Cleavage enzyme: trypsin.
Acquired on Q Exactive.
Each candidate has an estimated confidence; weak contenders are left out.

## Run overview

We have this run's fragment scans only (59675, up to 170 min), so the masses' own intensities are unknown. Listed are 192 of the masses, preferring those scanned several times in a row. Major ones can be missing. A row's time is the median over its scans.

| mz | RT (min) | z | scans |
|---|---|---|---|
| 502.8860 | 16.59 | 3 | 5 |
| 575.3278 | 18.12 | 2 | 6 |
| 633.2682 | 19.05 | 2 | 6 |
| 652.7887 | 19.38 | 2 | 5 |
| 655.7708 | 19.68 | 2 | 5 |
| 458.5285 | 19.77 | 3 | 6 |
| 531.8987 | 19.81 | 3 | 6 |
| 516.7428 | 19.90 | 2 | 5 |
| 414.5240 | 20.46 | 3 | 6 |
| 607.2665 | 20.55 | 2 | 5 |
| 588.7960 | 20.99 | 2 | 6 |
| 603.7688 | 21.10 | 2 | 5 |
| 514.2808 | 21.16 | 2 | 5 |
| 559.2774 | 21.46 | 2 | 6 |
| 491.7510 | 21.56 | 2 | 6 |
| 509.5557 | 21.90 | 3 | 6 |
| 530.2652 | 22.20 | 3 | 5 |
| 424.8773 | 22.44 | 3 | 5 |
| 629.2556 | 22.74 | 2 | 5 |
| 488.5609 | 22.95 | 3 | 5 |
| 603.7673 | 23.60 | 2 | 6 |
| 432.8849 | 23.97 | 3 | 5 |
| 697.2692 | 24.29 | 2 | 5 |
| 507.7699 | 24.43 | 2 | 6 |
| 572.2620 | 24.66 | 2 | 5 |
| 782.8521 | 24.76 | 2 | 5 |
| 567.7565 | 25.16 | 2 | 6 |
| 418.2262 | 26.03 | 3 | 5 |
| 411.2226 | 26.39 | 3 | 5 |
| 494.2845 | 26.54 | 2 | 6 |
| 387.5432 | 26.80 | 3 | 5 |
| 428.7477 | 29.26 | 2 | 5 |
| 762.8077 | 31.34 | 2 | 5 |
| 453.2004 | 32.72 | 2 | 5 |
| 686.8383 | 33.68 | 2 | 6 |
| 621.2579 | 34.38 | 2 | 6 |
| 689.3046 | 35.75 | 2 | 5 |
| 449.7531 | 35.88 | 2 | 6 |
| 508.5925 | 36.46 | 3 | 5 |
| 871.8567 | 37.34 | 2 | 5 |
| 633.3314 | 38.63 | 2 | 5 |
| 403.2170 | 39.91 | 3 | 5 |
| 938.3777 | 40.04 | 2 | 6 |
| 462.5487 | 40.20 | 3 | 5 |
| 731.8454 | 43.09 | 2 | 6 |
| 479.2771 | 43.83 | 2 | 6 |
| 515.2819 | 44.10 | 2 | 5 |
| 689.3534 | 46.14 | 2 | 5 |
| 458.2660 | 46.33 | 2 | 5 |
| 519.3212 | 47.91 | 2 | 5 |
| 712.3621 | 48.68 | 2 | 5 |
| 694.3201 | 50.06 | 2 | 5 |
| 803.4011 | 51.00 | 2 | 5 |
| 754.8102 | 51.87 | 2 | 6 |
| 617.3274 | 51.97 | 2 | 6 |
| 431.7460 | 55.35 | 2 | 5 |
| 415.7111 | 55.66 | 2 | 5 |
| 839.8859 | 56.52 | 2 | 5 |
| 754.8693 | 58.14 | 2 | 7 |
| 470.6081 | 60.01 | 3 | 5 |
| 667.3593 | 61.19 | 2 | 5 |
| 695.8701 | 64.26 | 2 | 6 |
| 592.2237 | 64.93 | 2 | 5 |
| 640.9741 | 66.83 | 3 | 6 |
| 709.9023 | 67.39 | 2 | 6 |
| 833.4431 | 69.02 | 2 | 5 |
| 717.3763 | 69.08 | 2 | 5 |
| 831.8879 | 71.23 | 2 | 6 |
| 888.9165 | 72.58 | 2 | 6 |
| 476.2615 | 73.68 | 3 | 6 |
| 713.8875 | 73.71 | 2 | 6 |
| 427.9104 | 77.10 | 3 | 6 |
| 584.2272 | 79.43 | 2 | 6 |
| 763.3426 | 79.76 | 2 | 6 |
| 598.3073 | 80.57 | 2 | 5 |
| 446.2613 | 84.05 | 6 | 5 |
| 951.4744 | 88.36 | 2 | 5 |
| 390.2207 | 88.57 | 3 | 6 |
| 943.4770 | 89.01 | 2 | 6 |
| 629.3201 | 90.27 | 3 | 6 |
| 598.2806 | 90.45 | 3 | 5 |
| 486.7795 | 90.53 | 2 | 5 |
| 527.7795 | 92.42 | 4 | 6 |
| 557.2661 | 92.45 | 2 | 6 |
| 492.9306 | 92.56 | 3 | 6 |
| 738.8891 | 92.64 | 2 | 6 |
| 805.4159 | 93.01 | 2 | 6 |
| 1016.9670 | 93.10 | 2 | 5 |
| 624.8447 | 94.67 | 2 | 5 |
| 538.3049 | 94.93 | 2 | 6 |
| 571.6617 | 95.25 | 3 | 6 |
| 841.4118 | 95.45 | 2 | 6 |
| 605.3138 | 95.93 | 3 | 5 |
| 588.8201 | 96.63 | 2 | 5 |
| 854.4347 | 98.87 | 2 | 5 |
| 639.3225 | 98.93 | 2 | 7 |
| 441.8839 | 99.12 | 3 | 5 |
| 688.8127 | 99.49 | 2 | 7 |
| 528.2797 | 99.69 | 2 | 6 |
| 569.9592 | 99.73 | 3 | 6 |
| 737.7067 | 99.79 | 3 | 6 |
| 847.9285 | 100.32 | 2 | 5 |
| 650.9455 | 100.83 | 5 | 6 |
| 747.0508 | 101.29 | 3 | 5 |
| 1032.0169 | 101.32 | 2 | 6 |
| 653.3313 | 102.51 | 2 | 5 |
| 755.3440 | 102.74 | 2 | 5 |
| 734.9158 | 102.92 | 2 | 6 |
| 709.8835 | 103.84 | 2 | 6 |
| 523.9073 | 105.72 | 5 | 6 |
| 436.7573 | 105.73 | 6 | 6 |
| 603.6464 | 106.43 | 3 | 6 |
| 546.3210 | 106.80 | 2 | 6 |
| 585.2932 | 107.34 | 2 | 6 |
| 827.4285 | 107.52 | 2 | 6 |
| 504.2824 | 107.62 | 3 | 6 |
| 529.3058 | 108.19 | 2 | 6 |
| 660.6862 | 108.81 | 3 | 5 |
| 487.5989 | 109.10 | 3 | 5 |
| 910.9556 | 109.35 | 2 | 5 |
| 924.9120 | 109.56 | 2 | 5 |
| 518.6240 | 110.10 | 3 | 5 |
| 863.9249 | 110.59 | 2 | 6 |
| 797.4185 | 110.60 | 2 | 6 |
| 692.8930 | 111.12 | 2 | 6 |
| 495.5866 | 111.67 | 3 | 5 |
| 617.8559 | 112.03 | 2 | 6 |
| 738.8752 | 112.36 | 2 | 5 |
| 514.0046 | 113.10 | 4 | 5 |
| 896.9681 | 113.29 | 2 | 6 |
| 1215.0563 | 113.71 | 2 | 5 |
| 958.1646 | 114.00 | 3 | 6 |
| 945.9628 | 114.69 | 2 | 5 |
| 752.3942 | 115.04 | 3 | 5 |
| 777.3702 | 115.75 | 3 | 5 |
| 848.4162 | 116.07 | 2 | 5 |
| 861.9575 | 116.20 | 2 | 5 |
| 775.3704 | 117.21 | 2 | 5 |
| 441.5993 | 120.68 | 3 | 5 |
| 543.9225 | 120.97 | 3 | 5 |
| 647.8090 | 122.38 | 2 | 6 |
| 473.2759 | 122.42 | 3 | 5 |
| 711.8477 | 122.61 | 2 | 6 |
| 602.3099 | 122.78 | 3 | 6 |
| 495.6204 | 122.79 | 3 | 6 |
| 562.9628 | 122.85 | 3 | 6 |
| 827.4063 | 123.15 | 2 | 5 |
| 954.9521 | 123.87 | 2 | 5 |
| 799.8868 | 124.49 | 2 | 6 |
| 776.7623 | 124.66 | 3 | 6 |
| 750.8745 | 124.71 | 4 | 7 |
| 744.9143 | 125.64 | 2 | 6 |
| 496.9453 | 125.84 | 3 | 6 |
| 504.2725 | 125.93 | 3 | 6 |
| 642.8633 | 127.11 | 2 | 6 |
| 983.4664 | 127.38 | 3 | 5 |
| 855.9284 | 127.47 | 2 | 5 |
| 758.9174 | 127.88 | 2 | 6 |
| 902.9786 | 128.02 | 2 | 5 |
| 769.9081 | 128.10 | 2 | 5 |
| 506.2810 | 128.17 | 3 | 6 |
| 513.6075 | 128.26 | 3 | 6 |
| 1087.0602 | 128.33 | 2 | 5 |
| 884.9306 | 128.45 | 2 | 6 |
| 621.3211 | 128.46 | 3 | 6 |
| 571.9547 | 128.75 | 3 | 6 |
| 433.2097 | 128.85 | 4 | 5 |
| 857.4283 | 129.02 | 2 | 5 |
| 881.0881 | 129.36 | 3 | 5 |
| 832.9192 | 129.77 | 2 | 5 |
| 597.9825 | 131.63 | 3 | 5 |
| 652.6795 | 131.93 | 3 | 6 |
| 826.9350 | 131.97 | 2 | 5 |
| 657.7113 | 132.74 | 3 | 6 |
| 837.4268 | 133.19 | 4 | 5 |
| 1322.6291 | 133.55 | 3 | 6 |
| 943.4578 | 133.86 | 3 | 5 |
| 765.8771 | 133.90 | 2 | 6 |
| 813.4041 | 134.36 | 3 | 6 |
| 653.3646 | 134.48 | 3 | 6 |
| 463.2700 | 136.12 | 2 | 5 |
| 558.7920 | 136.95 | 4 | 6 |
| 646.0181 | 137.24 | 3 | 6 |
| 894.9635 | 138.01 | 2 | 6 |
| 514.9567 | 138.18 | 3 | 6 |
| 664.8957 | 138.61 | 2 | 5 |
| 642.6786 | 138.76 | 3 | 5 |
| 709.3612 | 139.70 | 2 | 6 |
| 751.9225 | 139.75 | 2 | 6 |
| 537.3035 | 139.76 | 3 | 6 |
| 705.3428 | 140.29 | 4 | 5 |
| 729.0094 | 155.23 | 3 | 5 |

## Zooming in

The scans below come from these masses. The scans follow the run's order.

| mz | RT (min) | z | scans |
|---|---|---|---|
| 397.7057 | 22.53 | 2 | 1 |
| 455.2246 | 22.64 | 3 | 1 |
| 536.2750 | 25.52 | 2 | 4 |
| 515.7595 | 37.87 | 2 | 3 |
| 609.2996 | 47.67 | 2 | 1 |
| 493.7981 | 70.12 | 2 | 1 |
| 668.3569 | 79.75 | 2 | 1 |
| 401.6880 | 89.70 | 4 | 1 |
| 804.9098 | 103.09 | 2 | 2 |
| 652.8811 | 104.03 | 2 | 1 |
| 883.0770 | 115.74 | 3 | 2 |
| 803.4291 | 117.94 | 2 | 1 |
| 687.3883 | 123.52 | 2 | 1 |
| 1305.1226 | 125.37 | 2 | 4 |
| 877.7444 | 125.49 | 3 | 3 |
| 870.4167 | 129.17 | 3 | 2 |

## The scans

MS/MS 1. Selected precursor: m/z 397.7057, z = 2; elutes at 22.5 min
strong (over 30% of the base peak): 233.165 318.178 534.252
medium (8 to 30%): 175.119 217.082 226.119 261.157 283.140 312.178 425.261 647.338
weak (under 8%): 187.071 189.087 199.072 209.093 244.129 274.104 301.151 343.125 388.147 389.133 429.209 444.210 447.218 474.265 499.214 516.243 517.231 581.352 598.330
Matches:
* FISEGNK [98%]
What each peak is: y3 318.18 | y4 447.22 | y6 647.34 | b2 261.16 | b5 534.25 | y2-NH3 244.13 | y3-NH3 301.15 | y4-H2O 429.21 | y5-NH3 517.23 | b5-H2O 516.24 | a2 233.17 | int(EG) 187.07 | int(SE-CO) 189.09 | int(SE-H2O) 199.07 | int(SE) 217.08 | int(SEG) 274.10 | int(SEGN) 388.15

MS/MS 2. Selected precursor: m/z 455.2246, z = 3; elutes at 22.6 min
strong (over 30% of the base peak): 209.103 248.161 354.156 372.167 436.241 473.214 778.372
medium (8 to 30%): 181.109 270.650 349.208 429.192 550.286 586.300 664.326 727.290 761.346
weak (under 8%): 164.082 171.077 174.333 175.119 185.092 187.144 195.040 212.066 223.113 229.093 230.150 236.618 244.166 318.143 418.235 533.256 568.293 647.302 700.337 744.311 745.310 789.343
Matches:
* HAYTLNNNSTTK [99%]
What each peak is: y2 248.16 | y3 349.21 | y4 436.24 | y5 550.29 | y6 664.33 | y7 778.37 | b2 209.10 | b3 372.17 | b4 473.21 | b5 586.30 | b6 700.34 | y2-H2O 230.15 | y4-H2O 418.24 | y5-NH3 533.26 | y6-NH3 647.30 | y7-NH3 761.35 | b3-H2O 354.16 | b5-H2O 568.29 | a2 181.11 | int(NN) 229.09

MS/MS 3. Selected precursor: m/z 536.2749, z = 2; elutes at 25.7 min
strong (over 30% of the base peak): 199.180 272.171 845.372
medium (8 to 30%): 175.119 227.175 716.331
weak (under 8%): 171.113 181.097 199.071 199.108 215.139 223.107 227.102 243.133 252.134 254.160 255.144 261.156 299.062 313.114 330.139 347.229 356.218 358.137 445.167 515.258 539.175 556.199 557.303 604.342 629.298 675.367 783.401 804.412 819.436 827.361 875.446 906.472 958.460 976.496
Matches:
* LIESNQDPR [99%]
What each peak is: y1 175.12 | y2 272.17 | y4 515.26 | y5 629.30 | y6 716.33 | y7 845.37 | y8 958.46 | b2 227.18 | b3 356.22 | y2-H2O 254.16 | y2-NH3 255.14 | y7-H2O 827.36 | a2 199.18 | int(IE-CO) 215.14 | int(IE) 243.13 | int(SNQ) 330.14 | int(NQD) 358.14 | int(SNQD) 445.17

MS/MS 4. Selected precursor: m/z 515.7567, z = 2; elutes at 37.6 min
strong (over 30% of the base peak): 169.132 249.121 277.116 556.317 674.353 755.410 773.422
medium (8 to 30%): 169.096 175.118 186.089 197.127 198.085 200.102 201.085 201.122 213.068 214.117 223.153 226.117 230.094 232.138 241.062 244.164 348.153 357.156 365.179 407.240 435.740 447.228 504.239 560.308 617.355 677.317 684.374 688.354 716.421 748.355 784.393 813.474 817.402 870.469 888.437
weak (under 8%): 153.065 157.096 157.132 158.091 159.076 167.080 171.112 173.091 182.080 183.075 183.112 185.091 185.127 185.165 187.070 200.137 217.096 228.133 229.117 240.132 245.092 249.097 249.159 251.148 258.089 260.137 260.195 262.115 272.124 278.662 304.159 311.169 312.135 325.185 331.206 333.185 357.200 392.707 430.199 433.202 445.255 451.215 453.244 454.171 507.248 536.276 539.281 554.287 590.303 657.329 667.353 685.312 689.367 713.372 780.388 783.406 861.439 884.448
Matches:
* C[Carbamidomethyl]PVNINTGR [99%]
What each peak is: y1 175.12 | y2 232.14 | y3 333.19 | y4 447.23 | y5 560.31 | y6 674.35 | y7 773.42 | y8 870.47 | y8^2+ 435.74 | b2 258.09 | b3 357.16 | y1-NH3 158.09 | y4-NH3 430.20 | y6-NH3 657.33 | y7-H2O 755.41 | b4-NH3 454.17 | a2 230.09 | int(PVN) 311.17

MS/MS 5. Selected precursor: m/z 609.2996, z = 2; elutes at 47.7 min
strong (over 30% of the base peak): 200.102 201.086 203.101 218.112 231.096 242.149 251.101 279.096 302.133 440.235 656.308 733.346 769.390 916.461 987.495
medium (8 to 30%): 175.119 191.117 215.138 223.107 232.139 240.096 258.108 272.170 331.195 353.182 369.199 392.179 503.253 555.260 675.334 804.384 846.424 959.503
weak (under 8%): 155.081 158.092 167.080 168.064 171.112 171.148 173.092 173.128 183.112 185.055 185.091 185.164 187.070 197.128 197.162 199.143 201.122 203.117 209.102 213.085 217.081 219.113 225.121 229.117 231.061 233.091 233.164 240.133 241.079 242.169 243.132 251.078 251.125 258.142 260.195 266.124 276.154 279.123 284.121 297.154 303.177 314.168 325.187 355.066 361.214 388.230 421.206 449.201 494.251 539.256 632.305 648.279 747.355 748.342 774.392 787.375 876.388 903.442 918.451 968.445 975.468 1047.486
Matches:
* TEAFLTDAHGR [99%]
What each peak is: y1 175.12 | y2 232.14 | y3 369.20 | y4 440.24 | y5 555.26 | y6 656.31 | y7 769.39 | y8 916.46 | y9 987.50 | y9^2+ 494.25 | b2 231.10 | b3 302.13 | b4 449.20 | y1-NH3 158.09 | b2-H2O 213.09 | b3-H2O 284.12 | b9-H2O 968.45 | a2 203.10 | a4 421.21 | int(EA-CO) 173.09 | int(DA) 187.07 | int(AF-CO) 191.12 | int(LT-H2O) 197.13 | int(EA) 201.09 | int(AH) 209.10 | int(LT) 215.14 | int(TD) 217.08 | int(AF) 219.11 | int(AHG) 266.12

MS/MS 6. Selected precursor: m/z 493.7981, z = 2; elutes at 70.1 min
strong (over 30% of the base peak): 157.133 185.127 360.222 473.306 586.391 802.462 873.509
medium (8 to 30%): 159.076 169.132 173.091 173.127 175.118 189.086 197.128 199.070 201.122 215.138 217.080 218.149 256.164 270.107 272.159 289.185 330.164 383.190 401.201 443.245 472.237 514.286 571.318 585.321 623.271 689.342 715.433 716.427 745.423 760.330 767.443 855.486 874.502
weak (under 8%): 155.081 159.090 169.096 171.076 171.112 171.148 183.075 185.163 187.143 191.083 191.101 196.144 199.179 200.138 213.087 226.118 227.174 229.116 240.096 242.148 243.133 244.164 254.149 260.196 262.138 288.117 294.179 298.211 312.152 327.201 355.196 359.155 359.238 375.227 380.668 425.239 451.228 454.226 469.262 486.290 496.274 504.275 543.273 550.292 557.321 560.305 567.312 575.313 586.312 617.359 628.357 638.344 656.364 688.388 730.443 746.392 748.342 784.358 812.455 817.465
Matches:
* LASEILAAAK [99%]
What each peak is: y2 218.15 | y3 289.19 | y4 360.22 | y5 473.31 | y6 586.39 | y7 715.43 | y8 802.46 | y9 873.51 | b2 185.13 | b3 272.16 | b4 401.20 | b5 514.29 | y2-H2O 200.14 | y2-NH3 201.12 | y9-H2O 855.49 | b3-H2O 254.15 | b4-H2O 383.19 | b5-H2O 496.27 | a2 157.13 | a3 244.16 | a5 486.29 | int(AS) 159.08 | int(SE-CO) 189.09 | int(SE-H2O) 199.07 | int(IL-CO) 199.18 | int(EI-CO) 215.14 | int(SE) 217.08 | int(IL) 227.17 | int(EI) 243.13 | int(LAA) 256.16 | int(ASE-H2O) 270.11 | int(ASE) 288.12 | int(ILA) 298.21 | int(SEI-H2O) 312.15 | int(LAAA) 327.20 | int(SEI) 330.16 | int(SEIL) 443.25

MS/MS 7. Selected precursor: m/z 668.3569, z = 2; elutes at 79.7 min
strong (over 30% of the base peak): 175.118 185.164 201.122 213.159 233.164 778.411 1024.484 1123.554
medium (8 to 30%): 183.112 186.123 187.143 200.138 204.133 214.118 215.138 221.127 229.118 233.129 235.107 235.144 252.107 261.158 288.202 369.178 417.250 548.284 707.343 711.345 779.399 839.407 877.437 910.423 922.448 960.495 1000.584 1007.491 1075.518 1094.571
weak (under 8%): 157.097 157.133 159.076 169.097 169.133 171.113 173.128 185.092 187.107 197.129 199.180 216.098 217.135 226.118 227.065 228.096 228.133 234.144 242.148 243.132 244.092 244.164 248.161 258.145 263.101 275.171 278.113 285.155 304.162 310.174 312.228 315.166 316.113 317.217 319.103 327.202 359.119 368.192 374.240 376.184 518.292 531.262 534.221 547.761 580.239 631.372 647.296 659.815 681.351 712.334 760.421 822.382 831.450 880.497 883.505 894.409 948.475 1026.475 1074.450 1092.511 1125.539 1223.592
Matches:
* VIVGQQYMIER [99%]
What each peak is: y1 175.12 | y2 304.16 | y3 417.25 | y4 548.28 | y5 711.35 | y6 839.41 | y8 1024.48 | y9 1123.55 | b2 213.16 | b3 312.23 | y4-NH3 531.26 | y6-NH3 822.38 | a2 185.16 | int(VGQ) 285.16

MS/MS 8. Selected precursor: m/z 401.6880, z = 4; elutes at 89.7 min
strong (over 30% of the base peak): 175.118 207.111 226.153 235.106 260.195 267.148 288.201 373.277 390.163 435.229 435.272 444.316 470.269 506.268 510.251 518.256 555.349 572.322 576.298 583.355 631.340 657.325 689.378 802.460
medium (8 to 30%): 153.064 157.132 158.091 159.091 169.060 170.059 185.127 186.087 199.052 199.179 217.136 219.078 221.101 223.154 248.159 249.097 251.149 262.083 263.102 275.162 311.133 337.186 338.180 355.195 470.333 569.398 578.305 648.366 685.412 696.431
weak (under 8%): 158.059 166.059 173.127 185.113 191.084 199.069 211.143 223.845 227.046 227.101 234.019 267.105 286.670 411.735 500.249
Matches:
* TC[Carbamidomethyl]ENM[Oxidation]EHLHFLR with an M+1 precursor [90%]
What each peak is: y1 175.12 | y2 288.20 | y3 435.27 | y4 572.32 | y4^2+ 286.67 | y5 685.41 | y6^2+ 411.74 | b2 262.08 | y1-NH3 158.09

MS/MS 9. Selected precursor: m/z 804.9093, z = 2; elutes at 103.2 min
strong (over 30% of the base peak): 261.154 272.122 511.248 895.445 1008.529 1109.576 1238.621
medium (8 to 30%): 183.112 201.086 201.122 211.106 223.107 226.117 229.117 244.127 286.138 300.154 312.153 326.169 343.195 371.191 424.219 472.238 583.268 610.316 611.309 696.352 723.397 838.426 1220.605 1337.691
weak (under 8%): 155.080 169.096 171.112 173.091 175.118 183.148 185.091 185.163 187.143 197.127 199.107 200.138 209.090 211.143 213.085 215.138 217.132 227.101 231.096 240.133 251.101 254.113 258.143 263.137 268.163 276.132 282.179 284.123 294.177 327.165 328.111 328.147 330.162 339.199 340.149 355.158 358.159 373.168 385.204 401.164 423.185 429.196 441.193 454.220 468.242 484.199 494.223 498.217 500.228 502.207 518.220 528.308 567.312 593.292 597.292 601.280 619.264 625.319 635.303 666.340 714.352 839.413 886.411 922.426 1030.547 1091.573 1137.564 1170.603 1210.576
Matches:
* AAEVETLGDLVSYNK [99%]
What each peak is: y2 261.15 | y3 424.22 | y4 511.25 | y5 610.32 | y6 723.40 | y7 838.43 | y8 895.45 | y9 1008.53 | y10 1109.58 | y11 1238.62 | y12 1337.69 | b3 272.12 | b4 371.19 | b5 500.23 | b6 601.28 | b9 886.41 | y4-NH3 494.22 | y5-NH3 593.29 | y10-H2O 1091.57 | y11-H2O 1220.61 | b3-H2O 254.11 | b6-H2O 583.27 | b7-H2O 696.35 | a3 244.13 | a4 343.20 | a5 472.24 | int(LG) 171.11 | int(AE-CO) 173.09 | int(TL-CO) 187.14 | int(TL-H2O) 197.13 | int(AE) 201.09 | int(EV-CO) 201.12 | int(EV-H2O) 211.11 | int(ET-H2O) 213.09 | int(TL) 215.14 | int(SY-CO) 223.11 | int(EV) 229.12 | int(ET) 231.10 | int(SY) 251.10 | int(LGD) 286.14 | int(AEV) 300.15 | int(VET-H2O) 312.15 | int(VET) 330.16 | int(EVE-H2O) 340.15 | int(EVE) 358.16 | int(GDLV) 385.20 | int(AEVE) 429.20

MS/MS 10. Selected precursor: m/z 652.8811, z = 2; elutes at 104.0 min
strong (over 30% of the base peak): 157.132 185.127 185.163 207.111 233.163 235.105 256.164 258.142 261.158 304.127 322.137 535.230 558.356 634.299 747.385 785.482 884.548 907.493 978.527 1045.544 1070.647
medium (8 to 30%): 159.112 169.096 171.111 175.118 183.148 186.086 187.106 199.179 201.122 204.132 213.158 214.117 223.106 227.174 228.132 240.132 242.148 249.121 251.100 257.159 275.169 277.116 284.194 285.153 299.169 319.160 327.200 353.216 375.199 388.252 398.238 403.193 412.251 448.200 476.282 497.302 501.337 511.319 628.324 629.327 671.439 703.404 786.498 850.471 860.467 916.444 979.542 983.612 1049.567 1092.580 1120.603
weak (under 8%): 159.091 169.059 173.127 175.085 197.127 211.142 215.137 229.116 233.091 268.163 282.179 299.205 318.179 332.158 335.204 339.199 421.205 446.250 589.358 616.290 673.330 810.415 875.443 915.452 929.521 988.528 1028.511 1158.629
Matches:
* AYSVVNLGLIQK [99%]
What each peak is: y2 275.17 | y3 388.25 | y4 501.34 | y5 558.36 | y6 671.44 | y7 785.48 | y8 884.55 | y9 983.61 | y10 1070.65 | b2 235.11 | b3 322.14 | b4 421.21 | y2-H2O 257.16 | y2-NH3 258.14 | b3-H2O 304.13 | b4-H2O 403.19 | a2 207.11 | int(LGL) 284.19 | int(NLG) 285.15 | int(VNL) 327.20 | int(NLGL) 398.24 | int(GLIQ) 412.25
Probably mixed in: FLGQLLVSEDGK (2+), giving y2 204.13 | b2 261.16 | b3 318.18 | y3 319.16 | y4 448.20 | y5 535.23 | y6 634.30 | y7 747.39 | y8 860.47 | y9 988.53 | y10 1045.54 | y11 1158.63

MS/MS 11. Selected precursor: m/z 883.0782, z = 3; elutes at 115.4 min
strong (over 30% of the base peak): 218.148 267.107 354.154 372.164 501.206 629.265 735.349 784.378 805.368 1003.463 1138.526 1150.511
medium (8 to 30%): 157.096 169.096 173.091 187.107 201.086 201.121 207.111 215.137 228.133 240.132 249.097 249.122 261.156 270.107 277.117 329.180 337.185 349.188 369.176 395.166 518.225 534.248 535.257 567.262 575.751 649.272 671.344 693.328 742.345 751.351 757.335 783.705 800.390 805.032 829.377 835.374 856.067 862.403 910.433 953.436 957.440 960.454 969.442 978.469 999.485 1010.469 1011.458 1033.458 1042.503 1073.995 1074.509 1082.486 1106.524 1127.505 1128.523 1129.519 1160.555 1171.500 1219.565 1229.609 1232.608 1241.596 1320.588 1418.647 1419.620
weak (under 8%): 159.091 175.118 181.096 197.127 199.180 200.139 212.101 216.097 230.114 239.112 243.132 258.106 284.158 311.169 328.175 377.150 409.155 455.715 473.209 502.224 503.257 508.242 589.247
Matches:
* AYHEQLSVAEITNAAFEPASM[Oxidation]MAK, carrying a sodium ion in place of a proton (+21.982 Da) at an undetermined site [35%]
What each peak is: y2 218.15 | y3 349.19 | y7 751.35 | y18^2+ 953.44 | y20^2+ 1074.00 | y21^2+ 1138.53 | b3 372.16 | b4 501.21 | b5 629.27 | b6 742.35 | b7 829.38 | b9 999.49 | b10 1150.51 | b10^2+ 575.75 | y2-H2O 200.14 | y2-NH3 201.12 | y12-CH4SO 1219.57 | y21-CH4SO^2+ 1106.52 | y21-H2O^2+ 1129.52 | b3-H2O 354.15 | b8-H2O 910.43 | b8-H2O^2+ 455.72 | a2 207.11 | a4 473.21 | int(QLS-H2O) 311.17 | int(QLS) 329.18 | int(HEQ) 395.17

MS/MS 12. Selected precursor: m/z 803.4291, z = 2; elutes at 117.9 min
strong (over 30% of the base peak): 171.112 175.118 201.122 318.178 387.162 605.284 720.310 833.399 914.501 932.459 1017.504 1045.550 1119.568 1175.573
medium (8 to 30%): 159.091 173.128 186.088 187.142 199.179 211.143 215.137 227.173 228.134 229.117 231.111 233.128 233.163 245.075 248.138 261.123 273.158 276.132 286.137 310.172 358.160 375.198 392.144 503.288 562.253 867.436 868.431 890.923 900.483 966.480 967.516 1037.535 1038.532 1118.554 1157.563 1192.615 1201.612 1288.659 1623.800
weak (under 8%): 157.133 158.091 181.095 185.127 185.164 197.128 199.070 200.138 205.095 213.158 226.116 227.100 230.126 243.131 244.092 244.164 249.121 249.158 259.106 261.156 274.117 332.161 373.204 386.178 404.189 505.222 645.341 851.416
Matches:
* LGFLGTCPSNLGTGLR [99%]
What each peak is: y1 175.12 | y5 503.29 | y9 914.50 | y10 1017.50 | y11 1118.55 | y12 1175.57 | y13 1288.66 | b2 171.11 | b3 318.18 | y1-NH3 158.09 | y12-H2O 1157.56 | int(GFLG) 375.20

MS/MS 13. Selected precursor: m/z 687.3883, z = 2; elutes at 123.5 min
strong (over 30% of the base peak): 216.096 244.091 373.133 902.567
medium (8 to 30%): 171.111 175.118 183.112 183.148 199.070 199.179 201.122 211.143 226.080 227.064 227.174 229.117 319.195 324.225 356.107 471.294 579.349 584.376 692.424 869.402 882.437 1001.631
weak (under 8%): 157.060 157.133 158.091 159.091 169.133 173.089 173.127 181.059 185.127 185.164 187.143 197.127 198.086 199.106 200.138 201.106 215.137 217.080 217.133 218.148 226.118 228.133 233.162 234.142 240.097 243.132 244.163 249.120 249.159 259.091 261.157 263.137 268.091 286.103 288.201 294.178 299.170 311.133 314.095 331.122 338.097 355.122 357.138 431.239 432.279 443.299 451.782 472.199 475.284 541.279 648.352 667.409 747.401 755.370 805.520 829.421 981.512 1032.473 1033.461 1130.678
Matches:
* NEEVPIIFLTAK [99%]
What each peak is: y2 218.15 | y3 319.20 | y4 432.28 | y5 579.35 | y6 692.42 | y7 805.52 | y8 902.57 | y8^2+ 451.78 | y9 1001.63 | y10 1130.68 | b2 244.09 | b3 373.13 | b4 472.20 | y2-H2O 200.14 | y2-NH3 201.12 | b2-H2O 226.08 | b2-NH3 227.06 | b3-H2O 355.12 | b3-NH3 356.11 | a2 216.10 | int(VP-CO) 169.13 | int(TA) 173.09 | int(PI-CO) 183.15 | int(LT-CO) 187.14 | int(VP) 197.13 | int(II-CO) 199.18 | int(PI) 211.14 | int(LT) 215.14 | int(II) 227.17 | int(EV) 229.12 | int(IF-CO) 233.16 | int(EE) 259.09 | int(IF) 261.16 | int(PII) 324.23 | int(PIIF) 471.29 | int(PIIFL) 584.38

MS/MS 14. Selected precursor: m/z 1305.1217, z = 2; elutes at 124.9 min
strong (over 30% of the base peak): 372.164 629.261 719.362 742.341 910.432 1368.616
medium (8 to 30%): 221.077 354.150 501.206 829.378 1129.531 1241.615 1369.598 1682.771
Matches:
* AYHEQLSVAEITNAAFEPASMMAK [90%]
What each peak is: y13 1368.62 | b3 372.16 | b4 501.21 | b5 629.26 | b6 742.34 | b7 829.38 | b11 1241.62 | b3-H2O 354.15 | b8-H2O 910.43

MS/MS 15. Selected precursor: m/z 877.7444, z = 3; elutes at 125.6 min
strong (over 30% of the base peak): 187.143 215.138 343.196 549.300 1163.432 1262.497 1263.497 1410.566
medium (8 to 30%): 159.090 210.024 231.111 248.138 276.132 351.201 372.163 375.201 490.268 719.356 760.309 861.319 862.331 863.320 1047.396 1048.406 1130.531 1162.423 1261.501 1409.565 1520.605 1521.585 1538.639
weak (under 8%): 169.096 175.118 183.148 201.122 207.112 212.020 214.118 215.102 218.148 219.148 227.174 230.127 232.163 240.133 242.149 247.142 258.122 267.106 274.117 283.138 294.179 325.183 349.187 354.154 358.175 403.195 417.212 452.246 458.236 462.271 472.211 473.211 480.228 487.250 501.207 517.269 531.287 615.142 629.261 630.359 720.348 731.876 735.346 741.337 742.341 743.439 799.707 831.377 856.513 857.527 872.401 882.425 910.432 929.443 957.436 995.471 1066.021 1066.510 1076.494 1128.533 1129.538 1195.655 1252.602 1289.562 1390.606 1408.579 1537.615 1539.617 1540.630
Matches:
* AYHEQLSVAEITNAAFEPASMMAK, carrying a sodium ion in place of a proton (+21.982 Da) at an undetermined site [40%]
What each peak is: y2 218.15 | y3 349.19 | y4 480.23 | y7 735.35 | y12 1289.56 | y13 1390.61 | y20^2+ 1066.02 | y21^2+ 1130.53 | y22^3+ 799.71 | b3 372.16 | b4 501.21 | b5 629.26 | b6 742.34 | b10 1128.53 | b20^2+ 1076.49 | y2-NH3 201.12 | b3-H2O 354.15 | b8-H2O 910.43 | b13-NH3^2+ 720.35 | a2 207.11 | a4 473.21

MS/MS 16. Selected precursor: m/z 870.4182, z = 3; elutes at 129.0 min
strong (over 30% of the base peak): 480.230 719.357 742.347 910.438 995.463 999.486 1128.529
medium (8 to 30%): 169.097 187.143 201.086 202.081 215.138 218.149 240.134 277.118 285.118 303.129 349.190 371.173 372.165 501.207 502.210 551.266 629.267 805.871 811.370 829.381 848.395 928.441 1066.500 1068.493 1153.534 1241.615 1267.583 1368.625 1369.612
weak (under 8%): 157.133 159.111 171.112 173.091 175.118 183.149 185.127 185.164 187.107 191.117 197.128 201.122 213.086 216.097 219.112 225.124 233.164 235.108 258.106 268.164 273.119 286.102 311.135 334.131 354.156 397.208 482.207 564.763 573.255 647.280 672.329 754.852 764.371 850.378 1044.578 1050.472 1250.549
Same neutral mass as scan 14, in a different charge state, but 4 min later. Shared peaks include scan 14's b3, b4, b5, b6, b7, b11 and y13.
Matches:
* AYHEQLSVAEITNAAFEPASMMAK [98%]
What each peak is: y2 218.15 | y3 349.19 | y4 480.23 | y11 1153.53 | y12 1267.58 | y13 1368.63 | y15^2+ 805.87 | b2 235.11 | b3 372.17 | b4 501.21 | b5 629.27 | b6 742.35 | b7 829.38 | b8 928.44 | b9 999.49 | b10 1128.53 | b10^2+ 564.76 | b11 1241.62 | b14^2+ 764.37 | y2-NH3 201.12 | y6-NH3^2+ 311.14 | y12-NH3 1250.55 | b3-H2O 354.16 | b7-H2O 811.37 | b8-H2O 910.44 | int(SV-CO) 159.11 | int(PA) 169.10 | int(VA) 171.11 | int(AE-CO) 173.09 | int(SV) 187.11 | int(IT-CO) 187.14 | int(AF-CO) 191.12 | int(IT-H2O) 197.13 | int(AE) 201.09 | int(IT) 215.14 | int(TN) 216.10 | int(AF) 219.11 | int(EQ) 258.11 | int(FE) 277.12

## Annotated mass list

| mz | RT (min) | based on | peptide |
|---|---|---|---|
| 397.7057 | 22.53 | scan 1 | FISEGNK |
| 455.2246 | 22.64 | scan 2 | HAYTLNNNSTTK |
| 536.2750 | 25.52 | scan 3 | LIESNQDPR |
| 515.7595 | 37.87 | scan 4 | C[Carbamidomethyl]PVNINTGR |
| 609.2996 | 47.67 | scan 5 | TEAFLTDAHGR |
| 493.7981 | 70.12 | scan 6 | LASEILAAAK |
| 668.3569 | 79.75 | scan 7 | VIVGQQYMIER |
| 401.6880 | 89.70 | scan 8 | TC[Carbamidomethyl]ENM[Oxidation]EHLHFLR with an M+1 precursor |
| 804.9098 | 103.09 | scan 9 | AAEVETLGDLVSYNK |
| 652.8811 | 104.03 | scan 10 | AYSVVNLGLIQK |
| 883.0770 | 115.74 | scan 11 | AYHEQLSVAEITNAAFEPASM[Oxidation]MAK with a sodium ion in place of a proton (+21.982 Da); the site is not settled (only a guess) |
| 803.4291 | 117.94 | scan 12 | LGFLGTCPSNLGTGLR |
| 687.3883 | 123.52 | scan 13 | NEEVPIIFLTAK |
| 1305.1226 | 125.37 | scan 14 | AYHEQLSVAEITNAAFEPASMMAK |
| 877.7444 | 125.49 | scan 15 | AYHEQLSVAEITNAAFEPASMMAK with a sodium ion in place of a proton (+21.982 Da) (unlocalised) (only a guess) |
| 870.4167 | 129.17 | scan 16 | AYHEQLSVAEITNAAFEPASMMAK |